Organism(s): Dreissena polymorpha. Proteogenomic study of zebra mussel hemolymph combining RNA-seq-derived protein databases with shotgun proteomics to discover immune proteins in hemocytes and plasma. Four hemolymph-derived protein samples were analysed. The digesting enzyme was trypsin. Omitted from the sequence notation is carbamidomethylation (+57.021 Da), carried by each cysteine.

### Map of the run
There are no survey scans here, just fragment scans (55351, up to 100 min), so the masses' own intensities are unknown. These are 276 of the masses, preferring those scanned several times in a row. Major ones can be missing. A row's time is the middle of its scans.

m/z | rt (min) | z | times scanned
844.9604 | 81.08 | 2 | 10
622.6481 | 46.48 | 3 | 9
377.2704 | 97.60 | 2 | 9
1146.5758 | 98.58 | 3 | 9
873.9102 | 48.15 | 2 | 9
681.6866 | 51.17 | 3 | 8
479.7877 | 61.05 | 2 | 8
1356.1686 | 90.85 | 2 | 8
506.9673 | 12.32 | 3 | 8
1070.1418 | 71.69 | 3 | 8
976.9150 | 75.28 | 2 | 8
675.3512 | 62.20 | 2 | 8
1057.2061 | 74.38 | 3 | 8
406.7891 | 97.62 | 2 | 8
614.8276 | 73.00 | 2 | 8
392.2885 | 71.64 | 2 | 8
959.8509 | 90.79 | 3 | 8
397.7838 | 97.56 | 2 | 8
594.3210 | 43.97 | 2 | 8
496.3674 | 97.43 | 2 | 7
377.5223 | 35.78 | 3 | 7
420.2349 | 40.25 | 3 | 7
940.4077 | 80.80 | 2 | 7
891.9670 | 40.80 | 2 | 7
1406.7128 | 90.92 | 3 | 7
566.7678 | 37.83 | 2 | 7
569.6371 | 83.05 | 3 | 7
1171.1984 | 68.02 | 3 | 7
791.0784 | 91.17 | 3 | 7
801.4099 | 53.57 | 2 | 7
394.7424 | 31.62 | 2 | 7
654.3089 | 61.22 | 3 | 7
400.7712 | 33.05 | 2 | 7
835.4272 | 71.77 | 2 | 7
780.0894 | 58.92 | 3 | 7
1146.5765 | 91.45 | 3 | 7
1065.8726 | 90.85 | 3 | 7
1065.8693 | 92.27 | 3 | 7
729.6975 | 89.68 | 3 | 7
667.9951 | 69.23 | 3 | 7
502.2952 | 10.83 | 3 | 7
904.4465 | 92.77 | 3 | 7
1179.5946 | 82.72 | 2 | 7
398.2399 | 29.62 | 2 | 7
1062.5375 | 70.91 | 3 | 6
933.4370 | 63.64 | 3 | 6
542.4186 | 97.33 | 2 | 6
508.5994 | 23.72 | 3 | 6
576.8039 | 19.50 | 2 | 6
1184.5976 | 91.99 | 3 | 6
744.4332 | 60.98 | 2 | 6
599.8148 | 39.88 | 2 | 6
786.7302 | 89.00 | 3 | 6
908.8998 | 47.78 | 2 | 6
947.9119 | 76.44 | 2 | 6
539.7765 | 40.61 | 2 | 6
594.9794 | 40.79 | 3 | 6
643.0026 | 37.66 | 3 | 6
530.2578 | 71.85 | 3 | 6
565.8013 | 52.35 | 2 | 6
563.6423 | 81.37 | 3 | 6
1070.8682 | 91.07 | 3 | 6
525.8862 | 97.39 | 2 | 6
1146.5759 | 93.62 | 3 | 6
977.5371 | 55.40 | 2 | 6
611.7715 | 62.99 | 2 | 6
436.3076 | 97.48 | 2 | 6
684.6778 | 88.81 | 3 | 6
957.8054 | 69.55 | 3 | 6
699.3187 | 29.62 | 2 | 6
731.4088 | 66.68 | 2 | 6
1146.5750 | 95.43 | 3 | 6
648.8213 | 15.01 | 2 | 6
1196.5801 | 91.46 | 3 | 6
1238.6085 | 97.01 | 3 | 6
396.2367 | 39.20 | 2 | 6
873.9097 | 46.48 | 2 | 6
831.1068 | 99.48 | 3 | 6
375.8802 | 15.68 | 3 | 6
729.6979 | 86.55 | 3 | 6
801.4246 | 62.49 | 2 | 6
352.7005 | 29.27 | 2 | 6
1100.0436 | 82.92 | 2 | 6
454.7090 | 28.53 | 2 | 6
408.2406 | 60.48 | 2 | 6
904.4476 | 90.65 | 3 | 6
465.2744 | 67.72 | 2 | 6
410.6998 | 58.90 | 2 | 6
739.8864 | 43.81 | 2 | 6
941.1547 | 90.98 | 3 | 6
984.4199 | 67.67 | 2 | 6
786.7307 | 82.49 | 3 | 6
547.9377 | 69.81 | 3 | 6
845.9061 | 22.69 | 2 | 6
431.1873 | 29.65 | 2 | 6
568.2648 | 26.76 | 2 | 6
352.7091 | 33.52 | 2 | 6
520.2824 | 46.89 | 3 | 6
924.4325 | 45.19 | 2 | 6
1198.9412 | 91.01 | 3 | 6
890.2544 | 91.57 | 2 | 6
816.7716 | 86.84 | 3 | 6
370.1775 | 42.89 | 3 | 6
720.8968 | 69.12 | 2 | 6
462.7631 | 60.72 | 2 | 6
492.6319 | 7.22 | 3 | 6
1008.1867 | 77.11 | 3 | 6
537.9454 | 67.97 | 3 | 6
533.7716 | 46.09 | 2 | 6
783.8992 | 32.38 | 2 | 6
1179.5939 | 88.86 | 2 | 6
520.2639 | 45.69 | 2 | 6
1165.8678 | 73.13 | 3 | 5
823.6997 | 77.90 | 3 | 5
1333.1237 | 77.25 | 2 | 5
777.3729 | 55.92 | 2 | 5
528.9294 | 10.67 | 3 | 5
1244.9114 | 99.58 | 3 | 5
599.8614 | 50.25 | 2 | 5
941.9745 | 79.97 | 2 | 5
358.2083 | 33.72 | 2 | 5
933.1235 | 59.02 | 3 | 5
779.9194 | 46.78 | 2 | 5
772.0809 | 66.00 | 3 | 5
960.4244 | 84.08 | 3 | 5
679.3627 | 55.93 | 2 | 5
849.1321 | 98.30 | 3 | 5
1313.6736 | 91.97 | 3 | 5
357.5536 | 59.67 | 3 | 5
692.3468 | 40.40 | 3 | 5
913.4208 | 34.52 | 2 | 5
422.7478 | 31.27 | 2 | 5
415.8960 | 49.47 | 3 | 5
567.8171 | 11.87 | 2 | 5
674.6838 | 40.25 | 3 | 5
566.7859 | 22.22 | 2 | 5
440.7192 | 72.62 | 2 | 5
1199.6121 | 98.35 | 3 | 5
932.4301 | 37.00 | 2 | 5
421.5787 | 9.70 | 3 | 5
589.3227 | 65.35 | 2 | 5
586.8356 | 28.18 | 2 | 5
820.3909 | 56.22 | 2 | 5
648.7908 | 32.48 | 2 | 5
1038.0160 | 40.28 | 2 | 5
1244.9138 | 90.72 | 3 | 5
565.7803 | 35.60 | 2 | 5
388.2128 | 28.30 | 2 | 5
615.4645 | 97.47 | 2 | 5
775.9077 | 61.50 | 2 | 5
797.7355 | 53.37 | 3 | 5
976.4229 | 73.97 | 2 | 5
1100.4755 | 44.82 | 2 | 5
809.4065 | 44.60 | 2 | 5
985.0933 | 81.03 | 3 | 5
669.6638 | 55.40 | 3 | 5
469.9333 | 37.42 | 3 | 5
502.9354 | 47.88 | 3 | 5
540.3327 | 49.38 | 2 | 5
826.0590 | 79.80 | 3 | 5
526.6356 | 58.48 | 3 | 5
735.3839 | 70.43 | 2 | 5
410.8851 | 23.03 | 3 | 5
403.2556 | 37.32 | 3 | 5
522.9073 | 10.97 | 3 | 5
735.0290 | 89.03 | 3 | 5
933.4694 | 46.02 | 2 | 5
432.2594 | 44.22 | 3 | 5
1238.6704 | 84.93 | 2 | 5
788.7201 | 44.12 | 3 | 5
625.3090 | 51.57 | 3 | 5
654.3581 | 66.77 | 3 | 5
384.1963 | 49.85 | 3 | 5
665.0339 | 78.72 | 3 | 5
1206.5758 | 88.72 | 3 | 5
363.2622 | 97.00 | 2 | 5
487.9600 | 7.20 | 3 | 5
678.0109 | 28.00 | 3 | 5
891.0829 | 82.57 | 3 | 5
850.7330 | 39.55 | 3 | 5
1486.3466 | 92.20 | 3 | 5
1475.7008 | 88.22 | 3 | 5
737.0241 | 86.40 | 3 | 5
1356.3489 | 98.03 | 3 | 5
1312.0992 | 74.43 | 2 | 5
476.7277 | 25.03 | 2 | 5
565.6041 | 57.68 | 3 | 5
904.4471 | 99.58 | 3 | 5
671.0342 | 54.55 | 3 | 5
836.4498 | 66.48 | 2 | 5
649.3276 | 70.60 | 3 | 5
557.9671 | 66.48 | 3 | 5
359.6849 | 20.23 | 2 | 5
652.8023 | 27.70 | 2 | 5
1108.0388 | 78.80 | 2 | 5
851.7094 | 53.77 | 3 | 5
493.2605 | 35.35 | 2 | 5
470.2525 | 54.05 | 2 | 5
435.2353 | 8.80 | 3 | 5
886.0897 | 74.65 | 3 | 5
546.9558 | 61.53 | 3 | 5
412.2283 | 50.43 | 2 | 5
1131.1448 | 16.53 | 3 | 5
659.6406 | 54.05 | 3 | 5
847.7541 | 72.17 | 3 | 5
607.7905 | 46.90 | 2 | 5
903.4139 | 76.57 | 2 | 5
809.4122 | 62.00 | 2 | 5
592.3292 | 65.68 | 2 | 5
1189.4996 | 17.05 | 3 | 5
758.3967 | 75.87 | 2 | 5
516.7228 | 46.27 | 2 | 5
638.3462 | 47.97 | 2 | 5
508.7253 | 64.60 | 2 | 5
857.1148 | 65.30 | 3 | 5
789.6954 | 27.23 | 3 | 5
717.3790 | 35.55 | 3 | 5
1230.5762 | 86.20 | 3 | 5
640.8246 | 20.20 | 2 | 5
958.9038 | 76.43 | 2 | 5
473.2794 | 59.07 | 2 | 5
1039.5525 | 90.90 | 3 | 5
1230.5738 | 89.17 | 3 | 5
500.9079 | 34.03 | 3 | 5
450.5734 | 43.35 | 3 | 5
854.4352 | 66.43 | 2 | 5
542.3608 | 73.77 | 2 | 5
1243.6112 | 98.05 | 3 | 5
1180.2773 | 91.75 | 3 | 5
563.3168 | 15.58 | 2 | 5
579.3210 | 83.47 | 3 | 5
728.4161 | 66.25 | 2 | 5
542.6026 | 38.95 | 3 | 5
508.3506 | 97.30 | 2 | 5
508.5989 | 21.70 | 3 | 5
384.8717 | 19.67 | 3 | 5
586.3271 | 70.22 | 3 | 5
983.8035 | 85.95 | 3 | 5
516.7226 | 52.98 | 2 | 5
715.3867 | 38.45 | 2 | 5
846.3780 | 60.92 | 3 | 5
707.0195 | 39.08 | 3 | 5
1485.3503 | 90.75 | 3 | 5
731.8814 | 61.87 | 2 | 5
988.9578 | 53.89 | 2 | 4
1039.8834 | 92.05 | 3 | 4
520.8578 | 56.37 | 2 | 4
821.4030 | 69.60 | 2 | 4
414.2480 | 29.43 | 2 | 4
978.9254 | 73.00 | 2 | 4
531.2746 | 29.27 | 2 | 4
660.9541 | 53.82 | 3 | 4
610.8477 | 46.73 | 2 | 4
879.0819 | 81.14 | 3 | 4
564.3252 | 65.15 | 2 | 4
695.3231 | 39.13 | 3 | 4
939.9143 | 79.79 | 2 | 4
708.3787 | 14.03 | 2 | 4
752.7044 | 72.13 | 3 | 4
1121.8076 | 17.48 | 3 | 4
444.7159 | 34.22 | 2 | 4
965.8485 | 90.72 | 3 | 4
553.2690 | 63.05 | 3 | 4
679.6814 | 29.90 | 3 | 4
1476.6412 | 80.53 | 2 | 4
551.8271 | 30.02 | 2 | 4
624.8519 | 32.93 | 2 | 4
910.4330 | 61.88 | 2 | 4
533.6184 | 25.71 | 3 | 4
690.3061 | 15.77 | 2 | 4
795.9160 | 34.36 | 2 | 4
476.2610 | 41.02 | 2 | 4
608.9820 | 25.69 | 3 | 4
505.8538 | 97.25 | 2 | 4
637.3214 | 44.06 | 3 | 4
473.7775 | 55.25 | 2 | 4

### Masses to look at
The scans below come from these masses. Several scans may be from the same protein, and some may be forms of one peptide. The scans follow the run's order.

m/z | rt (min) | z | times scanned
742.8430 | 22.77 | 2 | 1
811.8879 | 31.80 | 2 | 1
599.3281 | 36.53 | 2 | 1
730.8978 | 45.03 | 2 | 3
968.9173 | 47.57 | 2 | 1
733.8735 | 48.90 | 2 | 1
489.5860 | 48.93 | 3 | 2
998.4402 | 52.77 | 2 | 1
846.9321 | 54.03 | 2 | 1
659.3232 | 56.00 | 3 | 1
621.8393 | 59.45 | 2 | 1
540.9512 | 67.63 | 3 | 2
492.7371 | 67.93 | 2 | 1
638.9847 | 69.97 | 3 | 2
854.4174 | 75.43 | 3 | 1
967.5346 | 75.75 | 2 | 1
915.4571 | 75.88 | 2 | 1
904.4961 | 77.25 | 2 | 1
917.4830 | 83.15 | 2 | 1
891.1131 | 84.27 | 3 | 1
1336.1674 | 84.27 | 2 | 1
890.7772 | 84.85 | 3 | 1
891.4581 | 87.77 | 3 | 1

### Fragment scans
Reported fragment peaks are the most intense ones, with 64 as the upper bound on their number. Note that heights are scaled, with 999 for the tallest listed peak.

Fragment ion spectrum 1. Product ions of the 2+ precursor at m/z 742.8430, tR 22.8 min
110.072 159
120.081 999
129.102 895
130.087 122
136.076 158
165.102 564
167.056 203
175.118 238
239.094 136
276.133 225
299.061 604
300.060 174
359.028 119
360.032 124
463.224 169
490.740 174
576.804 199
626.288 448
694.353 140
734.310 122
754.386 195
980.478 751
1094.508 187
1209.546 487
Identified fragments: 175.12 is y1 | 463.22 is y4 | 626.29 is y5 | 754.39 is y6 | 980.48 is y8 | 490.74 is y8++ | 1209.55 is y10 | 276.13 is b2 | 120.08 is imm(F) | 136.08 is imm(Y)
Candidate: FQDNPEKYNSSR, 0.99
Source protein: COP9 signalosome complex subunit 3 (DPMN_033199, A0A9D4M3D0)

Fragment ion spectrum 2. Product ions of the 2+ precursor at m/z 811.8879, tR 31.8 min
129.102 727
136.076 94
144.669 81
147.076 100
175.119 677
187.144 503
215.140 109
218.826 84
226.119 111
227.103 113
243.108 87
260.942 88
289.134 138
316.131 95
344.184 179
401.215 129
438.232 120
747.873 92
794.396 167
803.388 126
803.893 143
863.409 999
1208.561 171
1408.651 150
Identified fragments: 175.12 is y1 | 401.22 is y3 | 863.41 is y7 | 1208.56 is y10 | 1408.65 is y12 | 215.14 is b2 | 344.18 is b3 | 187.14 is a2 | 803.39 is parent-NH3++ | 227.10 is PE internal | 289.13 is CK internal | 136.08 is imm(Y) | 803.89 is parent-NH3++ M+1
Candidate: TIEAGCKPYMAPER, 0.90
Source protein: mitogen-activated protein kinase kinase (DPMN_024512, A0A9D4LP16)

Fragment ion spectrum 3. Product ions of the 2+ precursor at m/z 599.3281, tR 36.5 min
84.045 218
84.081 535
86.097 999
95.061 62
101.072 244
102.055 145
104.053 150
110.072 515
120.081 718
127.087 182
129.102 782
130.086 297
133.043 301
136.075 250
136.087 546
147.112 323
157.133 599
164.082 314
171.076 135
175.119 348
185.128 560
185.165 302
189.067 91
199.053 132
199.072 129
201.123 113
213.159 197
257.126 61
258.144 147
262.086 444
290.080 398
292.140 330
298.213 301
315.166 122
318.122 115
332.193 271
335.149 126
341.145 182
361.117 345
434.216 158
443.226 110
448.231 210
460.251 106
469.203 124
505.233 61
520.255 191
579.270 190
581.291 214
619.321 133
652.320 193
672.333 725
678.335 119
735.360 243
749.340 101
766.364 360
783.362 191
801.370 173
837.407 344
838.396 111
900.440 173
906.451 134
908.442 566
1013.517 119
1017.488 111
Identified fragments: 147.11 is y1 | 332.19 is y3 | 460.25 is y4 | 672.33 is y6 | 801.37 is y7 | 900.44 is y8 | 1013.52 is y9 | 185.13 is b2 | 298.21 is b3 | 129.10 is y1-H2O | 130.09 is y1-NH3 | 315.17 is y3-NH3 | 443.23 is y4-NH3 | 783.36 is y7-H2O | 157.13 is a2 | 341.15 is PDQ internal | 469.20 is PDQQ internal | 84.05 is imm(E-H2O) | 84.08 is imm(K-NH3) | 86.10 is imm(L/I) | 101.07 is imm(Q) | 102.06 is imm(E)
Candidate: AIIVEPDQQGK, 0.99
Source protein: Fructose-1,6-bisphosphatase isozyme 2 (DPMN_109708, A0A9D4QM95)
Probably mixed in: CEAANAFVCR (2+, m/z 599.26): 175.12 is y1 | 290.08 is b2 | 335.15 is y2 | 361.12 is b3 | 434.22 is y3 | 652.32 is y5 | 766.36 is y6 | 837.41 is y7 | 908.44 is y8

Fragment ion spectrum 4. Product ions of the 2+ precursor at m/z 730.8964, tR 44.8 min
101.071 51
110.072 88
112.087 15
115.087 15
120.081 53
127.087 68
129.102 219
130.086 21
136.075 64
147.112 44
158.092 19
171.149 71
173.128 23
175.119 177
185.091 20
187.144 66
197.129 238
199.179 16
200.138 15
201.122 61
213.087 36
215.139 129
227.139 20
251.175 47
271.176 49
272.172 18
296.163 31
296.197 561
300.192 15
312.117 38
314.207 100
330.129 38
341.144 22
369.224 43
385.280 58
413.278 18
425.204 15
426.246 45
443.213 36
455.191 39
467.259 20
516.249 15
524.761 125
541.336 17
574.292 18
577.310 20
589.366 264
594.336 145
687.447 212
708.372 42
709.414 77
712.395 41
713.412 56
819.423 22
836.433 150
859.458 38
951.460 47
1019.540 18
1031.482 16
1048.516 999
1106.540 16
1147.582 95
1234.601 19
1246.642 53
Identified fragments: 175.12 is y1 | 272.17 is y2 | 369.22 is y3 | 426.25 is y4 | 594.34 is y6 | 708.37 is y7 | 836.43 is y8 | 951.46 is y9 | 1048.52 is y10 | 524.76 is y10++ | 1147.58 is y11 | 574.29 is y11++ | 1246.64 is y12 | 215.14 is b2 | 314.21 is b3 | 413.28 is b4 | 158.09 is y1-NH3 | 577.31 is y6-NH3 | 1031.48 is y10-NH3 | 516.25 is y10-NH3++ | 197.13 is b2-H2O | 296.20 is b3-H2O | 187.14 is a2 | 385.28 is a4 | 173.13 is TV-CO internal | 185.09 is PD-CO internal | 201.12 is TV internal | 213.09 is PD internal | 300.19 is TVV internal | 341.14 is PDQ internal | 455.19 is PDQN internal | 101.07 is imm(Q) | 112.09 is imm(R-NH3)
Candidate: LTVVPDQNPAGPPR, 0.99
Source protein: mitogen-activated protein kinase kinase (DPMN_024512, A0A9D4LP16)

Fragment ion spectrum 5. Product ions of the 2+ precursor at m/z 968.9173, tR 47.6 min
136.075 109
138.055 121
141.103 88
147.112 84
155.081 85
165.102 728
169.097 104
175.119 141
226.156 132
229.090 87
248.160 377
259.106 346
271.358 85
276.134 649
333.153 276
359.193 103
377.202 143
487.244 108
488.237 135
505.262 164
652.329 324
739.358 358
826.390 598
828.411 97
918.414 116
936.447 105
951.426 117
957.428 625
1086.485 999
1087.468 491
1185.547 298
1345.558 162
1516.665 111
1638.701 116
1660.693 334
Identified fragments: 147.11 is y1 | 248.16 is y2 | 377.20 is y3 | 505.26 is y4 | 652.33 is y5 | 739.36 is y6 | 826.39 is y7 | 957.43 is y8 | 1086.49 is y9 | 1185.55 is y10 | 1345.56 is y11 | 1660.69 is y15 | 276.13 is b2 | 333.15 is b3 | 359.19 is y3-H2O | 487.24 is y4-H2O | 488.24 is y4-NH3 | 259.11 is b2-NH3
Candidate: FQGSGNCVEMSSFQETK picked at isotope +1, 0.99
Source protein: Phosphoinositide phospholipase C (DPMN_174370, A0A9D4E3A2)

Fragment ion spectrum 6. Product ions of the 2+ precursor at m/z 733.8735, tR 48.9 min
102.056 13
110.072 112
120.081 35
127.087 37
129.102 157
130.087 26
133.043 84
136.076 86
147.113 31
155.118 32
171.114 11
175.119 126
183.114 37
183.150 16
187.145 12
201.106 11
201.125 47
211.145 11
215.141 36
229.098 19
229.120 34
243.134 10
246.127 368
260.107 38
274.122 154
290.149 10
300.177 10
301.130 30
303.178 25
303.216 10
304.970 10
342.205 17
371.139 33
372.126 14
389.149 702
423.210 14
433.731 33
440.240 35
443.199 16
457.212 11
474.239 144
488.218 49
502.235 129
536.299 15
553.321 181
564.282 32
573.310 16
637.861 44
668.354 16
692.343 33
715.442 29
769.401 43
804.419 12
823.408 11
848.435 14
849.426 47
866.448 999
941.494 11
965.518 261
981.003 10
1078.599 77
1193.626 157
Identified fragments: 175.12 is y1 | 303.18 is y2 | 440.24 is y3 | 553.32 is y4 | 668.35 is y5 | 769.40 is y6 | 866.45 is y7 | 433.73 is y7++ | 965.52 is y8 | 1078.60 is y9 | 1193.63 is y10 | 274.12 is b2 | 389.15 is b3 | 502.24 is b4 | 423.21 is y3-NH3 | 536.30 is y4-NH3 | 848.44 is y7-H2O | 849.43 is y7-NH3 | 371.14 is b3-H2O | 133.04 is a1 | 246.13 is a2 | 474.24 is a4 | 201.13 is LD-CO internal | 229.12 is LD internal | 342.21 is LDI internal | 564.28 is PTDIH internal | 110.07 is imm(H)
Candidate: CLDIVPTDIHQR, 0.99
Source protein: Fructose-1,6-bisphosphatase isozyme 2 (DPMN_109708, A0A9D4QM95)

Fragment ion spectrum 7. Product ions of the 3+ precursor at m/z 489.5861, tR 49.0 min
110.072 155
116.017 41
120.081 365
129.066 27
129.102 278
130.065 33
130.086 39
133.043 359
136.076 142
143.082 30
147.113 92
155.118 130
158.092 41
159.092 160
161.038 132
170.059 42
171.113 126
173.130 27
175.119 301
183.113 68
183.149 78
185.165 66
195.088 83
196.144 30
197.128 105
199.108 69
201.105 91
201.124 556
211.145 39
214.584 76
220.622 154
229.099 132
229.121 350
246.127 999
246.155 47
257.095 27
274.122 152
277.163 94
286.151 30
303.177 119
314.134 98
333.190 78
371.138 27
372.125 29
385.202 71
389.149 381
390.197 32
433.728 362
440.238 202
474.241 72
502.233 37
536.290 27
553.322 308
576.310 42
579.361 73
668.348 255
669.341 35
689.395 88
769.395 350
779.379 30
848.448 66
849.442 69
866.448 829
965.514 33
The same neutral mass as scan 6, at another charge and at about the same time. Shared peaks include scan 6's y2, y3, y4, y5, y6, y7, y7++ and y8.
Identified fragments: 175.12 is y1 | 303.18 is y2 | 440.24 is y3 | 220.62 is y3++ | 553.32 is y4 | 277.16 is y4++ | 668.35 is y5 | 769.40 is y6 | 385.20 is y6++ | 866.45 is y7 | 433.73 is y7++ | 965.51 is y8 | 274.12 is b2 | 389.15 is b3 | 502.23 is b4 | 158.09 is y1-NH3 | 286.15 is y2-NH3 | 536.29 is y4-NH3 | 371.14 is b3-H2O | 133.04 is a1 | 246.13 is a2 | 474.24 is a4 | 171.11 is PT-CO internal | 197.13 is VP internal | 199.11 is PT internal | 314.13 is PTD internal | 110.07 is imm(H)
Candidate: CLDIVPTDIHQR, 0.99
Source protein: Fructose-1,6-bisphosphatase isozyme 2 (DPMN_109708, A0A9D4QM95)

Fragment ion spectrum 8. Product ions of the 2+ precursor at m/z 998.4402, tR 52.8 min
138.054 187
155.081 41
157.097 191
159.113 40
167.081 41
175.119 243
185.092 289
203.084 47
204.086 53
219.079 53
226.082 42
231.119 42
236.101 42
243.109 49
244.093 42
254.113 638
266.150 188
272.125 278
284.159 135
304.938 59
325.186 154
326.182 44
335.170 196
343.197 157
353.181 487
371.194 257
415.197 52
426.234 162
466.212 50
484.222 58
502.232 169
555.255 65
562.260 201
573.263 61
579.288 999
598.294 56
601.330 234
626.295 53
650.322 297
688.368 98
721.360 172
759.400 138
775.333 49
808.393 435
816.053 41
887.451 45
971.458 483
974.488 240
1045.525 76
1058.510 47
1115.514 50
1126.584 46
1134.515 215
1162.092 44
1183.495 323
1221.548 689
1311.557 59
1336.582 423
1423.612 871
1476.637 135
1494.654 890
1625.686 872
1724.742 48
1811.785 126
Identified fragments: 175.12 is y1 | 579.29 is y5 | 650.32 is y6 | 721.36 is y7 | 808.39 is y8 | 971.46 is y9 | 1134.52 is y10 | 1221.55 is y11 | 1336.58 is y12 | 1423.61 is y13 | 1494.65 is y14 | 1625.69 is y15 | 1724.74 is y16 | 1811.79 is y17 | 185.09 is b2 | 272.13 is b3 | 371.19 is b4 | 502.23 is b5 | 573.26 is b6 | 775.33 is b8 | 562.26 is y5-NH3 | 1476.64 is y14-H2O | 167.08 is b2-H2O | 254.11 is b3-H2O | 353.18 is b4-H2O | 484.22 is b5-H2O | 555.26 is b6-H2O | 157.10 is a2 | 343.20 is a4 | 155.08 is PG internal | 203.08 is MA internal | 266.15 is PSV-H2O internal | 284.16 is PSV internal | 415.20 is PSVM internal
Candidate: SPSVMASDSYYSAAPGSYR, 0.99
Source protein: RRM domain-containing protein (DPMN_064743, A0A9D4CCS4)

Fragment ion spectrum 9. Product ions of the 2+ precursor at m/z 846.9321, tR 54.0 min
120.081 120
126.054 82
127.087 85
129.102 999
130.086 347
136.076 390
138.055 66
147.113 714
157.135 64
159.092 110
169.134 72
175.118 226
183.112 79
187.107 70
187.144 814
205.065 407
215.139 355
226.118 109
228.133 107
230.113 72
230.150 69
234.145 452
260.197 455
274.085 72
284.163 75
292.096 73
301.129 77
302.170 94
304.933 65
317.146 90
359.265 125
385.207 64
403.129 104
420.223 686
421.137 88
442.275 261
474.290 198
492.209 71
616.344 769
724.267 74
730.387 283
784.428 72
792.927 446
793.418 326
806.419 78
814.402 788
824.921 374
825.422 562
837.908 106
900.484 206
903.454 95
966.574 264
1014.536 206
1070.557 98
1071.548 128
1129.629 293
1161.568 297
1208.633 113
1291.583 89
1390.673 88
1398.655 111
Identified fragments: 147.11 is y1 | 234.15 is y2 | 420.22 is y3 | 616.34 is y5 | 730.39 is y6 | 900.48 is y8 | 1014.54 is y9 | 1161.57 is y10 | 1390.67 is y12 | 215.14 is b2 | 302.17 is b3 | 129.10 is y1-H2O | 130.09 is y1-NH3 | 284.16 is b3-H2O | 385.21 is b4-H2O | 1208.63 is b12-CH4SO | 187.14 is a2 | 837.91 is parent-NH3++ | 317.15 is STQ internal | 159.09 is imm(W)
Candidate: TLSTQM(ox)NGLNPVWSK picked at isotope +1, 0.99
Source protein: Phosphoinositide phospholipase C (DPMN_174370, A0A9D4E3A2)

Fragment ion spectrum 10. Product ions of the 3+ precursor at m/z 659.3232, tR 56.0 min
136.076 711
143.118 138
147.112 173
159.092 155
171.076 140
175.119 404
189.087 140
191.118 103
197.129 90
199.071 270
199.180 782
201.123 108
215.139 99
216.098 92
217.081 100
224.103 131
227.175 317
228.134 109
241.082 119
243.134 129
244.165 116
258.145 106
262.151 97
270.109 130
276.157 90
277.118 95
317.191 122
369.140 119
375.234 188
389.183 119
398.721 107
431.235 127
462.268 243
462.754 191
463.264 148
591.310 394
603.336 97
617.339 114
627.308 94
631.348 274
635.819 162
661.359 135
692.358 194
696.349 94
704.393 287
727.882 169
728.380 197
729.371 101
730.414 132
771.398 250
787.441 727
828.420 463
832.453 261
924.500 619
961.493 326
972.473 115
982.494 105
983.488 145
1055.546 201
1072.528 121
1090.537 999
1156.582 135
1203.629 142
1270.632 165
Identified fragments: 175.12 is y1 | 431.24 is y4 | 631.35 is y6 | 730.41 is y7 | 787.44 is y8 | 924.50 is y9 | 462.75 is y9++ | 1055.55 is y10 | 1156.58 is y11 | 1270.63 is y12 | 635.82 is y12++ | 692.36 is y13++ | 727.88 is y14++ | 771.40 is y15++ | 217.08 is b2 | 627.31 is y12-NH3++ | 199.07 is b2-H2O | 270.11 is b3-H2O | 189.09 is a2 | 228.13 is VAG internal | 258.15 is GVT internal | 728.38 is y14++ M+1
Candidate: ESAFSAINTMHGVTVAGQR, 0.90
Source protein: RRM domain-containing protein (DPMN_064743, A0A9D4CCS4)

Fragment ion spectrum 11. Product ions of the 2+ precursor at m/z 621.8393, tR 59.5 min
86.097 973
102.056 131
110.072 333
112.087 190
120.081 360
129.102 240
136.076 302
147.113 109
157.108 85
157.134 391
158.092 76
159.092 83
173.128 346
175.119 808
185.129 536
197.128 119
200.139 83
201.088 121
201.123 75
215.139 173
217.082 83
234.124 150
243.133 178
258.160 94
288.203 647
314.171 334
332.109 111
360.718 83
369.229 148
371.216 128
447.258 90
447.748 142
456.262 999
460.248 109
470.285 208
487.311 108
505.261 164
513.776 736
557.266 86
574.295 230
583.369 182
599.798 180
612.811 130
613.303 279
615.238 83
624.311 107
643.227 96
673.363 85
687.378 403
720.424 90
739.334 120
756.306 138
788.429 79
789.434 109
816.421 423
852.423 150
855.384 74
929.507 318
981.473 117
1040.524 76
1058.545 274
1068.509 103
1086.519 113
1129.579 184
Identified fragments: 175.12 is y1 | 288.20 is y2 | 460.25 is y4 | 574.30 is y5 | 687.38 is y6 | 816.42 is y7 | 929.51 is y8 | 1058.55 is y9 | 1129.58 is y10 | 185.13 is b2 | 314.17 is b3 | 157.11 is y1-H2O | 158.09 is y1-NH3 | 557.27 is y5-NH3 | 157.13 is a2 | 201.09 is AE internal | 215.14 is EL-CO internal | 243.13 is EL internal | 86.10 is imm(L/I) | 102.06 is imm(E) | 112.09 is imm(R-NH3)
Candidate: IAELELNGDLR, 0.99
Source protein: Phosphoinositide phospholipase C (DPMN_174370, A0A9D4E3A2)

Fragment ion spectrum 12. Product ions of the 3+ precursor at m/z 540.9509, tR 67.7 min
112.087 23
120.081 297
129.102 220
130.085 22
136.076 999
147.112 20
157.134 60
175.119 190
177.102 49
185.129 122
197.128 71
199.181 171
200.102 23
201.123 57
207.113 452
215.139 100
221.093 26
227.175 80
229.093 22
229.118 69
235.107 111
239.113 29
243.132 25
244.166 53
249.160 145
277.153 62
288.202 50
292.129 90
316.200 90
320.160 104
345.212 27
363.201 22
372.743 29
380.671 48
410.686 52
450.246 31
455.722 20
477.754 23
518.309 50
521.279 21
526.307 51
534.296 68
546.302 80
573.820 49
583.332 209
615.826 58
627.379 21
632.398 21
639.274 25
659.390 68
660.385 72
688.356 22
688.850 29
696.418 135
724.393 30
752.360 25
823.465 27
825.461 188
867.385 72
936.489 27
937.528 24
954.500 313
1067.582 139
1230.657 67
Identified fragments: 175.12 is y1 | 288.20 is y2 | 526.31 is y4 | 583.33 is y5 | 696.42 is y6 | 825.46 is y7 | 954.50 is y8 | 477.75 is y8++ | 1067.58 is y9 | 534.30 is y9++ | 1230.66 is y10 | 615.83 is y10++ | 235.11 is b2 | 292.13 is b3 | 936.49 is y8-H2O | 207.11 is a2 | 197.13 is TL-H2O internal | 215.14 is TL internal | 221.09 is YG internal | 239.11 is HT internal | 243.13 is LE internal | 249.16 is YL-CO internal | 277.15 is YL internal | 320.16 is YGV internal | 112.09 is imm(R-NH3) | 136.08 is imm(Y)
Candidate: AYGVYLEELGHTLR, 0.99
Source protein: Thioredoxin peroxidase (DPMN_052952, A0A9D4CM38)

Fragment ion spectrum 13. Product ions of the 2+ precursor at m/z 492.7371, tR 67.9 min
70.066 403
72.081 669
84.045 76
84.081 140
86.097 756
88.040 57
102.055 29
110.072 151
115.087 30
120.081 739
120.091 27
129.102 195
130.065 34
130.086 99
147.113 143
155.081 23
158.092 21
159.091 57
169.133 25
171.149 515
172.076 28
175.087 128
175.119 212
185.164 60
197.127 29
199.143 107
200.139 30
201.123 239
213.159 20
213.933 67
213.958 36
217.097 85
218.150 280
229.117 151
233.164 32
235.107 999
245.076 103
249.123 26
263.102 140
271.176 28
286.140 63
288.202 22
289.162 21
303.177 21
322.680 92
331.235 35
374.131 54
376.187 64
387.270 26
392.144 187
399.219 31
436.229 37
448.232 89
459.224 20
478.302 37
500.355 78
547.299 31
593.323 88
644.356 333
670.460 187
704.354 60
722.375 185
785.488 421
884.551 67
Identified fragments: 147.11 is y1 | 218.15 is y2 | 331.24 is y3 | 478.30 is y4 | 593.32 is y5 | 722.38 is y6 | 263.10 is b2 | 392.14 is b3 | 129.10 is y1-H2O | 130.09 is y1-NH3 | 200.14 is y2-H2O | 201.12 is y2-NH3 | 704.35 is y6-H2O | 374.13 is b3-H2O | 88.04 is a1 | 235.11 is a2 | 245.08 is ED internal | 376.19 is DFI internal | 84.05 is imm(E-H2O) | 84.08 is imm(K-NH3) | 86.10 is imm(L/I) | 102.06 is imm(E) | 120.08 is imm(F)
Candidate: DFEDFIAK, 0.99
Source protein: mitogen-activated protein kinase kinase (DPMN_024512, A0A9D4LP16)

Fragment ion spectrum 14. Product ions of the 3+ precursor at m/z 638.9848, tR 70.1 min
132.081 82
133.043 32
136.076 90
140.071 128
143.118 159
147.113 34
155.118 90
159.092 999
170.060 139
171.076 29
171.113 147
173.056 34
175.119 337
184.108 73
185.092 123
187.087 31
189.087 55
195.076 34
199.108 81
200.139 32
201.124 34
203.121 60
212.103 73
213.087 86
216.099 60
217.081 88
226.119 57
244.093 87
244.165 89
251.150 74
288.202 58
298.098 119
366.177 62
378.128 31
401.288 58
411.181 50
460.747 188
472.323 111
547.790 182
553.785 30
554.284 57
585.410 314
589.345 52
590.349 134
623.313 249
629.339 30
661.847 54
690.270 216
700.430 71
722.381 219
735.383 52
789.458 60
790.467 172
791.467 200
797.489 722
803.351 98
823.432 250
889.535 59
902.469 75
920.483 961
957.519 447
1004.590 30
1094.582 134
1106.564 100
Identified fragments: 175.12 is y1 | 288.20 is y2 | 401.29 is y3 | 472.32 is y4 | 585.41 is y5 | 700.43 is y6 | 797.49 is y7 | 957.52 is y8 | 1094.58 is y9 | 547.79 is y9++ | 661.85 is y11++ | 735.38 is y12++ | 212.10 is b2-H2O | 213.09 is b2-NH3 | 690.27 is b6-H2O | 803.35 is b7-H2O | 366.18 is DIH internal | 378.13 is DFD internal | 411.18 is IHC internal | 133.04 is imm(C(cam))
Candidate: QTTDFDIHCPDLALIR, 0.99
Source protein: Phosphoinositide phospholipase C (DPMN_174370, A0A9D4E3A2)

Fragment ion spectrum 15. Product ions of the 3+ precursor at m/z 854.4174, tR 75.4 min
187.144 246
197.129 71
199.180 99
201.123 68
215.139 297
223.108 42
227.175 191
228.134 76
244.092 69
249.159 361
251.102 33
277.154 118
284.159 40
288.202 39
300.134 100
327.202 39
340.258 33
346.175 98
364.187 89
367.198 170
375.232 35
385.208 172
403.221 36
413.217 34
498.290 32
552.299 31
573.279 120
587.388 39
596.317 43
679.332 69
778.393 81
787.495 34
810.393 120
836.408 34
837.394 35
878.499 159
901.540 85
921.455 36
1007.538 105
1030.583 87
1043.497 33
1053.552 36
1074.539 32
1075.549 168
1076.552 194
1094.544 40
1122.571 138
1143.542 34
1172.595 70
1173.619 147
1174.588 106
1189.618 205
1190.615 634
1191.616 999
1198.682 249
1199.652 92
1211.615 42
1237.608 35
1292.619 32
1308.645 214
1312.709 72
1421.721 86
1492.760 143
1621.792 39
Identified fragments: 552.30 is y4 | 878.50 is y7 | 1007.54 is y8 | 1122.57 is y9 | 1308.65 is y10 | 1421.72 is y11 | 1492.76 is y12 | 1621.79 is y13 | 921.46 is y15++ | 277.15 is b2 | 364.19 is b3 | 346.18 is b3-H2O | 249.16 is a2 | 327.20 is PTK internal
Candidate: IYSLNEGYEALWDEPTKEYIK, 0.99
Source protein: Fructose-1,6-bisphosphatase isozyme 2 (DPMN_109708, A0A9D4QM95)

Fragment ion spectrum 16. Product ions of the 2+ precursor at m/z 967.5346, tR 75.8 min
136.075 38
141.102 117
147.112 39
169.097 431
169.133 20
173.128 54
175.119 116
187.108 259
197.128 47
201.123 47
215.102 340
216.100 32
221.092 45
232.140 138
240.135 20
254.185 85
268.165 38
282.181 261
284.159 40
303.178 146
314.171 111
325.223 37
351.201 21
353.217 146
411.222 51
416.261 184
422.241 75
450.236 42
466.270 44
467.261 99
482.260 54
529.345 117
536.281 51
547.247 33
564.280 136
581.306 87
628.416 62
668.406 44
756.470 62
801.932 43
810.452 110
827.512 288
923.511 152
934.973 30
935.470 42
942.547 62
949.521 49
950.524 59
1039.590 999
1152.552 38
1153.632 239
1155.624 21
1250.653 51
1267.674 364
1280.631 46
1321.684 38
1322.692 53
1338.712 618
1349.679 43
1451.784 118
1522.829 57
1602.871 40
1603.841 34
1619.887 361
Identified fragments: none made
Candidate: unidentified

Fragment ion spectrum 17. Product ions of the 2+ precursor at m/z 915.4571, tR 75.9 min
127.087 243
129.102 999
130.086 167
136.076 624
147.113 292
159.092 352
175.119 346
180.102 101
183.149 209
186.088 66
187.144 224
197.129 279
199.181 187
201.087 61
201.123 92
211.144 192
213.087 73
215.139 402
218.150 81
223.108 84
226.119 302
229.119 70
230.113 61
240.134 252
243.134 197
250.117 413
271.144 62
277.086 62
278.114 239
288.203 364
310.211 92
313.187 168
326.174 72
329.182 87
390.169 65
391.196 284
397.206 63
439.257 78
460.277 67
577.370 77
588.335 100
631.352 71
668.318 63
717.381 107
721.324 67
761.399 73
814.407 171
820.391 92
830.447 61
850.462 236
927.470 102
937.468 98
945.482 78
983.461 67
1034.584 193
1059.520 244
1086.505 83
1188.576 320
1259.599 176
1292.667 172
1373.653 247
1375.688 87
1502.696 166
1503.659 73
Identified fragments: 147.11 is y1 | 218.15 is y2 | 460.28 is y4 | 588.34 is y5 | 717.38 is y6 | 945.48 is y8 | 1188.58 is y10 | 1259.60 is y11 | 1373.65 is y12 | 1502.70 is y13 | 215.14 is b2 | 129.10 is y1-H2O | 130.09 is y1-NH3 | 201.12 is y2-NH3 | 329.18 is y3-H2O | 927.47 is y8-H2O | 197.13 is b2-H2O | 310.21 is b3-H2O | 439.26 is b4-H2O | 187.14 is a2
Candidate: LTLENAENDIEQLEAK, 0.99
Source protein: BAR domain-containing protein (DPMN_130623, A0A9D4H7X8)

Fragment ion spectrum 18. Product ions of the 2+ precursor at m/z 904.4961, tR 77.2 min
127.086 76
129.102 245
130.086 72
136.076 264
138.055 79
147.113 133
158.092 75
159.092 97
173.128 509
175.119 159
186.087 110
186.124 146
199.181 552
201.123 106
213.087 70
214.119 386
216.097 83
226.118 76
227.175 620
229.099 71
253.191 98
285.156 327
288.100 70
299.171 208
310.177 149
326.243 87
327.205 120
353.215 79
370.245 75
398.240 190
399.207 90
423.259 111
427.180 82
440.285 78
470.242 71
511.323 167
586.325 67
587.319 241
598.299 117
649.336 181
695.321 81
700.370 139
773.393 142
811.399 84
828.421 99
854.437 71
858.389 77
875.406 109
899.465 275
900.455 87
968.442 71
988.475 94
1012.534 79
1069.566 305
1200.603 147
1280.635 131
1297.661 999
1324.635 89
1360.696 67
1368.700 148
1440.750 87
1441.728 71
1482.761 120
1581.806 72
Identified fragments: 147.11 is y1 | 310.18 is y2 | 423.26 is y3 | 586.33 is y4 | 700.37 is y5 | 828.42 is y6 | 899.47 is y7 | 1012.53 is y8 | 1069.57 is y9 | 1200.60 is y10 | 1297.66 is y11 | 649.34 is y11++ | 1368.70 is y12 | 1482.76 is y13 | 1581.81 is y14 | 227.18 is b2 | 326.24 is b3 | 440.29 is b4 | 511.32 is b5 | 129.10 is y1-H2O | 130.09 is y1-NH3 | 811.40 is y6-NH3 | 1280.64 is y11-NH3 | 199.18 is a2 | 158.09 is NA-CO internal | 186.09 is NA internal | 186.12 is VN-CO internal | 214.12 is VN internal | 229.10 is PM internal | 285.16 is VNA internal | 327.21 is IVN internal | 398.24 is IVNA internal | 399.21 is PMGL internal | 470.24 is PMGLA internal | 598.30 is PMGLAQ internal | 136.08 is imm(Y)
Candidate: LIVNAPMGLAQNYLYK, 0.99
Source protein: RRM domain-containing protein (DPMN_064743, A0A9D4CCS4)

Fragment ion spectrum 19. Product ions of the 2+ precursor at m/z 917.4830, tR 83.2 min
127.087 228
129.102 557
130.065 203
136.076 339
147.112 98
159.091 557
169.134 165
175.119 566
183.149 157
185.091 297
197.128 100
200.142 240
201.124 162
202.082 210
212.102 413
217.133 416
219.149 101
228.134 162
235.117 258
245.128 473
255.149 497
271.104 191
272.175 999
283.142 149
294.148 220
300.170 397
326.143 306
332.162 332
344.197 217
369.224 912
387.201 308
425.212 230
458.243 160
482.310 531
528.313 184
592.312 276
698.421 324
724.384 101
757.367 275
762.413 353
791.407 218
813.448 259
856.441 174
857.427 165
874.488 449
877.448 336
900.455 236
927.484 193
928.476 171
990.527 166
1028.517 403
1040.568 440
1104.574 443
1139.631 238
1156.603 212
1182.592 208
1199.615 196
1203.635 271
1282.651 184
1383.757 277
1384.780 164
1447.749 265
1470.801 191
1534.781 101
Identified fragments: 147.11 is y1 | 294.15 is y2 | 592.31 is y5 | 762.41 is y7 | 877.45 is y8 | 990.53 is y9 | 1104.57 is y10 | 1203.64 is y11 | 1447.75 is y13 | 724.38 is y13++ | 1534.78 is y14 | 300.17 is b2 | 387.20 is b3 | 129.10 is y1-H2O | 528.31 is y5-CH4SO | 698.42 is y7-CH4SO | 813.45 is y8-CH4SO | 1040.57 is y10-CH4SO | 1383.76 is y13-CH4SO | 1470.80 is y14-CH4SO | 1282.65 is b12-NH3 | 272.18 is a2 | 228.13 is GLG internal | 332.16 is SPF internal | 344.20 is PFV internal | 458.24 is PFVN internal | 159.09 is imm(W)
Candidate: WLSPFVNIDGLGLQM(ox)K, 0.99
Source protein: Secreted protein (DPMN_060405, A0A9D4C560)

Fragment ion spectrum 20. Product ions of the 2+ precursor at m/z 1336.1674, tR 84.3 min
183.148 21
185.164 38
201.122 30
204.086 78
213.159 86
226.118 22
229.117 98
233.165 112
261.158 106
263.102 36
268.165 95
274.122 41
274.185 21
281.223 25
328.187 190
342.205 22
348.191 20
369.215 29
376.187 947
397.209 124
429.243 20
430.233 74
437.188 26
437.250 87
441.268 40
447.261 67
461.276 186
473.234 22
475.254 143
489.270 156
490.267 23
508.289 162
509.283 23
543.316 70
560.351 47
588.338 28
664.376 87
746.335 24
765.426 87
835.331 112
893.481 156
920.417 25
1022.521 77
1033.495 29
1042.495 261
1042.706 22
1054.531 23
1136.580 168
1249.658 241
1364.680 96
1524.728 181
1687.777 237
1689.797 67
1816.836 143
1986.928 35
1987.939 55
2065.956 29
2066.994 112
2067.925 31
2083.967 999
Identified fragments: 274.19 is y2 | 437.25 is y3 | 508.29 is y4 | 664.38 is y6 | 765.43 is y7 | 893.48 is y8 | 1022.52 is y9 | 1136.58 is y10 | 1249.66 is y11 | 1364.68 is y12 | 1524.73 is y13 | 1687.78 is y14 | 1816.84 is y15 | 1986.93 is y17 | 2083.97 is y18 | 1042.50 is y18++ | 261.16 is b2 | 376.19 is b3 | 489.27 is b4 | 588.34 is b5 | 2065.96 is y18-H2O | 1033.50 is y18-H2O++ | 233.17 is a2 | 348.19 is a3 | 461.28 is a4 | 185.16 is LV-CO internal | 201.12 is DL-CO internal | 213.16 is LV internal | 229.12 is DL internal | 263.10 is FD internal | 268.17 is PGL internal | 328.19 is DLV internal | 397.21 is PGLE internal | 475.25 is FDLV internal | 1987.94 is y17 M+1
Candidate: LFDLVPGLEYCDLNEQTGVAYVR, 0.90
Source protein: RRM domain-containing protein (DPMN_064743, A0A9D4CCS4)

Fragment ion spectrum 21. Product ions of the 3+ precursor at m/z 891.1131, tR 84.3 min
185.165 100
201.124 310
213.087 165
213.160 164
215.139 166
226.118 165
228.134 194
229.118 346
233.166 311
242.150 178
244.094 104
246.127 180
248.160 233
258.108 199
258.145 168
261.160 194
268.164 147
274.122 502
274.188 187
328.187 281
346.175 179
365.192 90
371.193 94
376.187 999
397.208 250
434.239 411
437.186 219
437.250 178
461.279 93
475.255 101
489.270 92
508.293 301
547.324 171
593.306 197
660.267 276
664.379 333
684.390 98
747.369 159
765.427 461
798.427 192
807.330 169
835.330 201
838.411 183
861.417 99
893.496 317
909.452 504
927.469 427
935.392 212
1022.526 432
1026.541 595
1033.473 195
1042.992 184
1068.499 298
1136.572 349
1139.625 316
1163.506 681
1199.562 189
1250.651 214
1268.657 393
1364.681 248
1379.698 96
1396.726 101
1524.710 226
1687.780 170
The same neutral mass as scan 20, at another charge and at about the same time. Recurring here: that scan's y4, y6, y7, y9, y10, y12, y13 and y14.
Identified fragments: 274.19 is y2 | 437.25 is y3 | 508.29 is y4 | 664.38 is y6 | 765.43 is y7 | 1022.53 is y9 | 1136.57 is y10 | 1364.68 is y12 | 1524.71 is y13 | 1687.78 is y14 | 261.16 is b2 | 376.19 is b3 | 489.27 is b4 | 233.17 is a2 | 461.28 is a4 | 228.13 is GVA internal | 258.15 is TGV internal | 268.16 is PGL internal | 328.19 is DLV internal | 397.21 is PGLE internal | 475.26 is FDLV internal
Candidate: LFDLVPGLEYCDLNEQTGVAYVR, 0.90
Source protein: RRM domain-containing protein (DPMN_064743, A0A9D4CCS4)

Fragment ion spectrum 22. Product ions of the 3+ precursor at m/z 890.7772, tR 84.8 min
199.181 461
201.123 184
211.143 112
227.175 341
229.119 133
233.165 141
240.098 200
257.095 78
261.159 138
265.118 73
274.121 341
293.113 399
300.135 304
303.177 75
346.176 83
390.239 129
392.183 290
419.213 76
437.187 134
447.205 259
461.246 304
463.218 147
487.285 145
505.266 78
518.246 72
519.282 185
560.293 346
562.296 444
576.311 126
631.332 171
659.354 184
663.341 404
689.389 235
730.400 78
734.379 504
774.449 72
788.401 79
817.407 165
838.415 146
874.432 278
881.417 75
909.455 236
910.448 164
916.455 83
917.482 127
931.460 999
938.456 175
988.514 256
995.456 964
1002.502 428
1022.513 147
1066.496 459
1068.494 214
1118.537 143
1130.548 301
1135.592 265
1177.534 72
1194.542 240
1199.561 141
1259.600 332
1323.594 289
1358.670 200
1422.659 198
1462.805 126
Identified fragments: 303.18 is y2 | 461.25 is y4 | 562.30 is y5 | 663.34 is y6 | 734.38 is y7 | 881.42 is y8 | 995.46 is y10 | 1066.50 is y11 | 1194.54 is y12 | 1323.59 is y13 | 1422.66 is y14 | 227.18 is b2 | 390.24 is b3 | 519.28 is b4 | 689.39 is b6 | 917.48 is b8 | 988.51 is b9 | 1135.59 is b10 | 874.43 is y9-CH4SO | 931.46 is y10-CH4SO | 1002.50 is y11-CH4SO | 1130.55 is y12-CH4SO | 1177.53 is y12-NH3 | 1259.60 is y13-CH4SO | 1358.67 is y14-CH4SO | 199.18 is a2 | 201.12 is EV-CO internal | 229.12 is EV internal | 233.17 is FL-CO internal | 261.16 is FL internal | 265.12 is YE-CO internal | 293.11 is YE internal | 392.18 is YEV internal | 447.21 is PMAF internal | 463.22 is YEVA internal | 505.27 is LYEV internal | 560.29 is PMAFL internal | 659.35 is PMAFLV internal
Candidate: LLYEVAPMAFLVEQAGGM(ox)ATTGTQR, 0.99
Source protein: Fructose-1,6-bisphosphatase isozyme 2 (DPMN_109708, A0A9D4QM95)

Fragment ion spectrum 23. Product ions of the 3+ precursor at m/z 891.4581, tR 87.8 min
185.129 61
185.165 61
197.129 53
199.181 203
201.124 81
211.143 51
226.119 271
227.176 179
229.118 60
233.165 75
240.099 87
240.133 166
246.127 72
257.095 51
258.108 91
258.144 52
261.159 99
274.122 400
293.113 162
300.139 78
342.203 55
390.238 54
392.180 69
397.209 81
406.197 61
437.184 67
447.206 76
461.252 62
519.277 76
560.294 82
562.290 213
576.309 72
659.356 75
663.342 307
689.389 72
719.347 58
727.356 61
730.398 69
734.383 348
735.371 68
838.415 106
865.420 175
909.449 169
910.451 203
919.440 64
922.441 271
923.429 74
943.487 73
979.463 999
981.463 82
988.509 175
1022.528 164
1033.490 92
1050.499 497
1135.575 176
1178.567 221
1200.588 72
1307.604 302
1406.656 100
Identified fragments: 461.25 is y4 | 562.29 is y5 | 663.34 is y6 | 734.38 is y7 | 865.42 is y8 | 922.44 is y9 | 979.46 is y10 | 1050.50 is y11 | 1178.57 is y12 | 1307.60 is y13 | 1406.66 is y14 | 227.18 is b2 | 390.24 is b3 | 519.28 is b4 | 689.39 is b6 | 1033.49 is y11-NH3 | 199.18 is a2 | 201.12 is EV-CO internal | 229.12 is EV internal | 233.17 is FL-CO internal | 240.10 is EQ-H2O internal | 258.11 is EQ internal | 261.16 is FL internal | 293.11 is YE internal | 342.20 is LVE internal | 392.18 is YEV internal | 397.21 is EVAP internal | 406.20 is LYE internal
Candidate: LLYEVAPM(ox)AFLVEQAGGMATTGTQR picked at isotope +2, 0.90
Source protein: Fructose-1,6-bisphosphatase isozyme 2 (DPMN_109708, A0A9D4QM95)

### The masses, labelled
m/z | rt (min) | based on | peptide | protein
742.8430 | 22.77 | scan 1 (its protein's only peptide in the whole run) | FQDNPEKYNSSR | COP9 signalosome complex subunit 3 (A0A9D4M3D0) (rests on one peptide)
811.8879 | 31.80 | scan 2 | TIEAGCKPYMAPER | mitogen-activated protein kinase kinase (A0A9D4LP16)
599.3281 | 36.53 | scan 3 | AIIVEPDQQGK | Fructose-1,6-bisphosphatase isozyme 2 (A0A9D4QM95)
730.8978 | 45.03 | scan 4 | LTVVPDQNPAGPPR | mitogen-activated protein kinase kinase (A0A9D4LP16)
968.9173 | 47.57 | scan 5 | FQGSGNCVEMSSFQETK picked at isotope +1 | Phosphoinositide phospholipase C (A0A9D4E3A2)
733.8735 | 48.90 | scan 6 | CLDIVPTDIHQR | Fructose-1,6-bisphosphatase isozyme 2 (A0A9D4QM95)
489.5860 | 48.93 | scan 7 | CLDIVPTDIHQR | Fructose-1,6-bisphosphatase isozyme 2 (A0A9D4QM95)
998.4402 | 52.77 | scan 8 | SPSVMASDSYYSAAPGSYR | RRM domain-containing protein (A0A9D4CCS4)
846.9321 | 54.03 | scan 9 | TLSTQM(ox)NGLNPVWSK picked at isotope +1 | Phosphoinositide phospholipase C (A0A9D4E3A2)
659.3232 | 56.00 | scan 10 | ESAFSAINTMHGVTVAGQR | RRM domain-containing protein (A0A9D4CCS4)
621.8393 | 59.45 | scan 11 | IAELELNGDLR | Phosphoinositide phospholipase C (A0A9D4E3A2)
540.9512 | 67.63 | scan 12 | AYGVYLEELGHTLR | Thioredoxin peroxidase (A0A9D4CM38)
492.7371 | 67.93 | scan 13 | DFEDFIAK | mitogen-activated protein kinase kinase (A0A9D4LP16)
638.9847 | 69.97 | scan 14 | QTTDFDIHCPDLALIR | Phosphoinositide phospholipase C (A0A9D4E3A2)
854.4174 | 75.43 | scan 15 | IYSLNEGYEALWDEPTKEYIK | Fructose-1,6-bisphosphatase isozyme 2 (A0A9D4QM95)
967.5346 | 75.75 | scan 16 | unknown | -
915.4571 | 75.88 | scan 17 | LTLENAENDIEQLEAK | BAR domain-containing protein (A0A9D4H7X8)
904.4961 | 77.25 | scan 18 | LIVNAPMGLAQNYLYK | RRM domain-containing protein (A0A9D4CCS4)
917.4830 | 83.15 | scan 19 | WLSPFVNIDGLGLQM(ox)K | Secreted protein (A0A9D4C560)
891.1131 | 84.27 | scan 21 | LFDLVPGLEYCDLNEQTGVAYVR | RRM domain-containing protein (A0A9D4CCS4)
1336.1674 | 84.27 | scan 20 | LFDLVPGLEYCDLNEQTGVAYVR | RRM domain-containing protein (A0A9D4CCS4)
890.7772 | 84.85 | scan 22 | LLYEVAPMAFLVEQAGGM(ox)ATTGTQR | Fructose-1,6-bisphosphatase isozyme 2 (A0A9D4QM95)
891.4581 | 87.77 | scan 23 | LLYEVAPM(ox)AFLVEQAGGMATTGTQR picked at isotope +2 | Fructose-1,6-bisphosphatase isozyme 2 (A0A9D4QM95)

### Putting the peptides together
- Scans 2, 4 and 13: 3 peptides of mitogen-activated protein kinase kinase (DPMN_024512, A0A9D4LP16). These scans cover residues 20-33, 213-226 and 288-295 of its 343 residues.
- Scans 3, 6, 7, 15, 22 and 23: 4 peptides of Fructose-1,6-bisphosphatase isozyme 2 (DPMN_109708, A0A9D4QM95). These scans cover residues 107-117, 213-233 and 281-317 of its 340 residues.
- Scans 5, 9, 11 and 14: 4 peptides of Phosphoinositide phospholipase C (DPMN_174370, A0A9D4E3A2). These scans cover residues 66-82, 222-252 and 333-343 of its 369 residues.
- Scans 8, 10, 18, 20 and 21: 4 peptides of RRM domain-containing protein (DPMN_064743, A0A9D4CCS4). These scans cover residues 304-342, 380-398 and 533-551 of its 577 residues.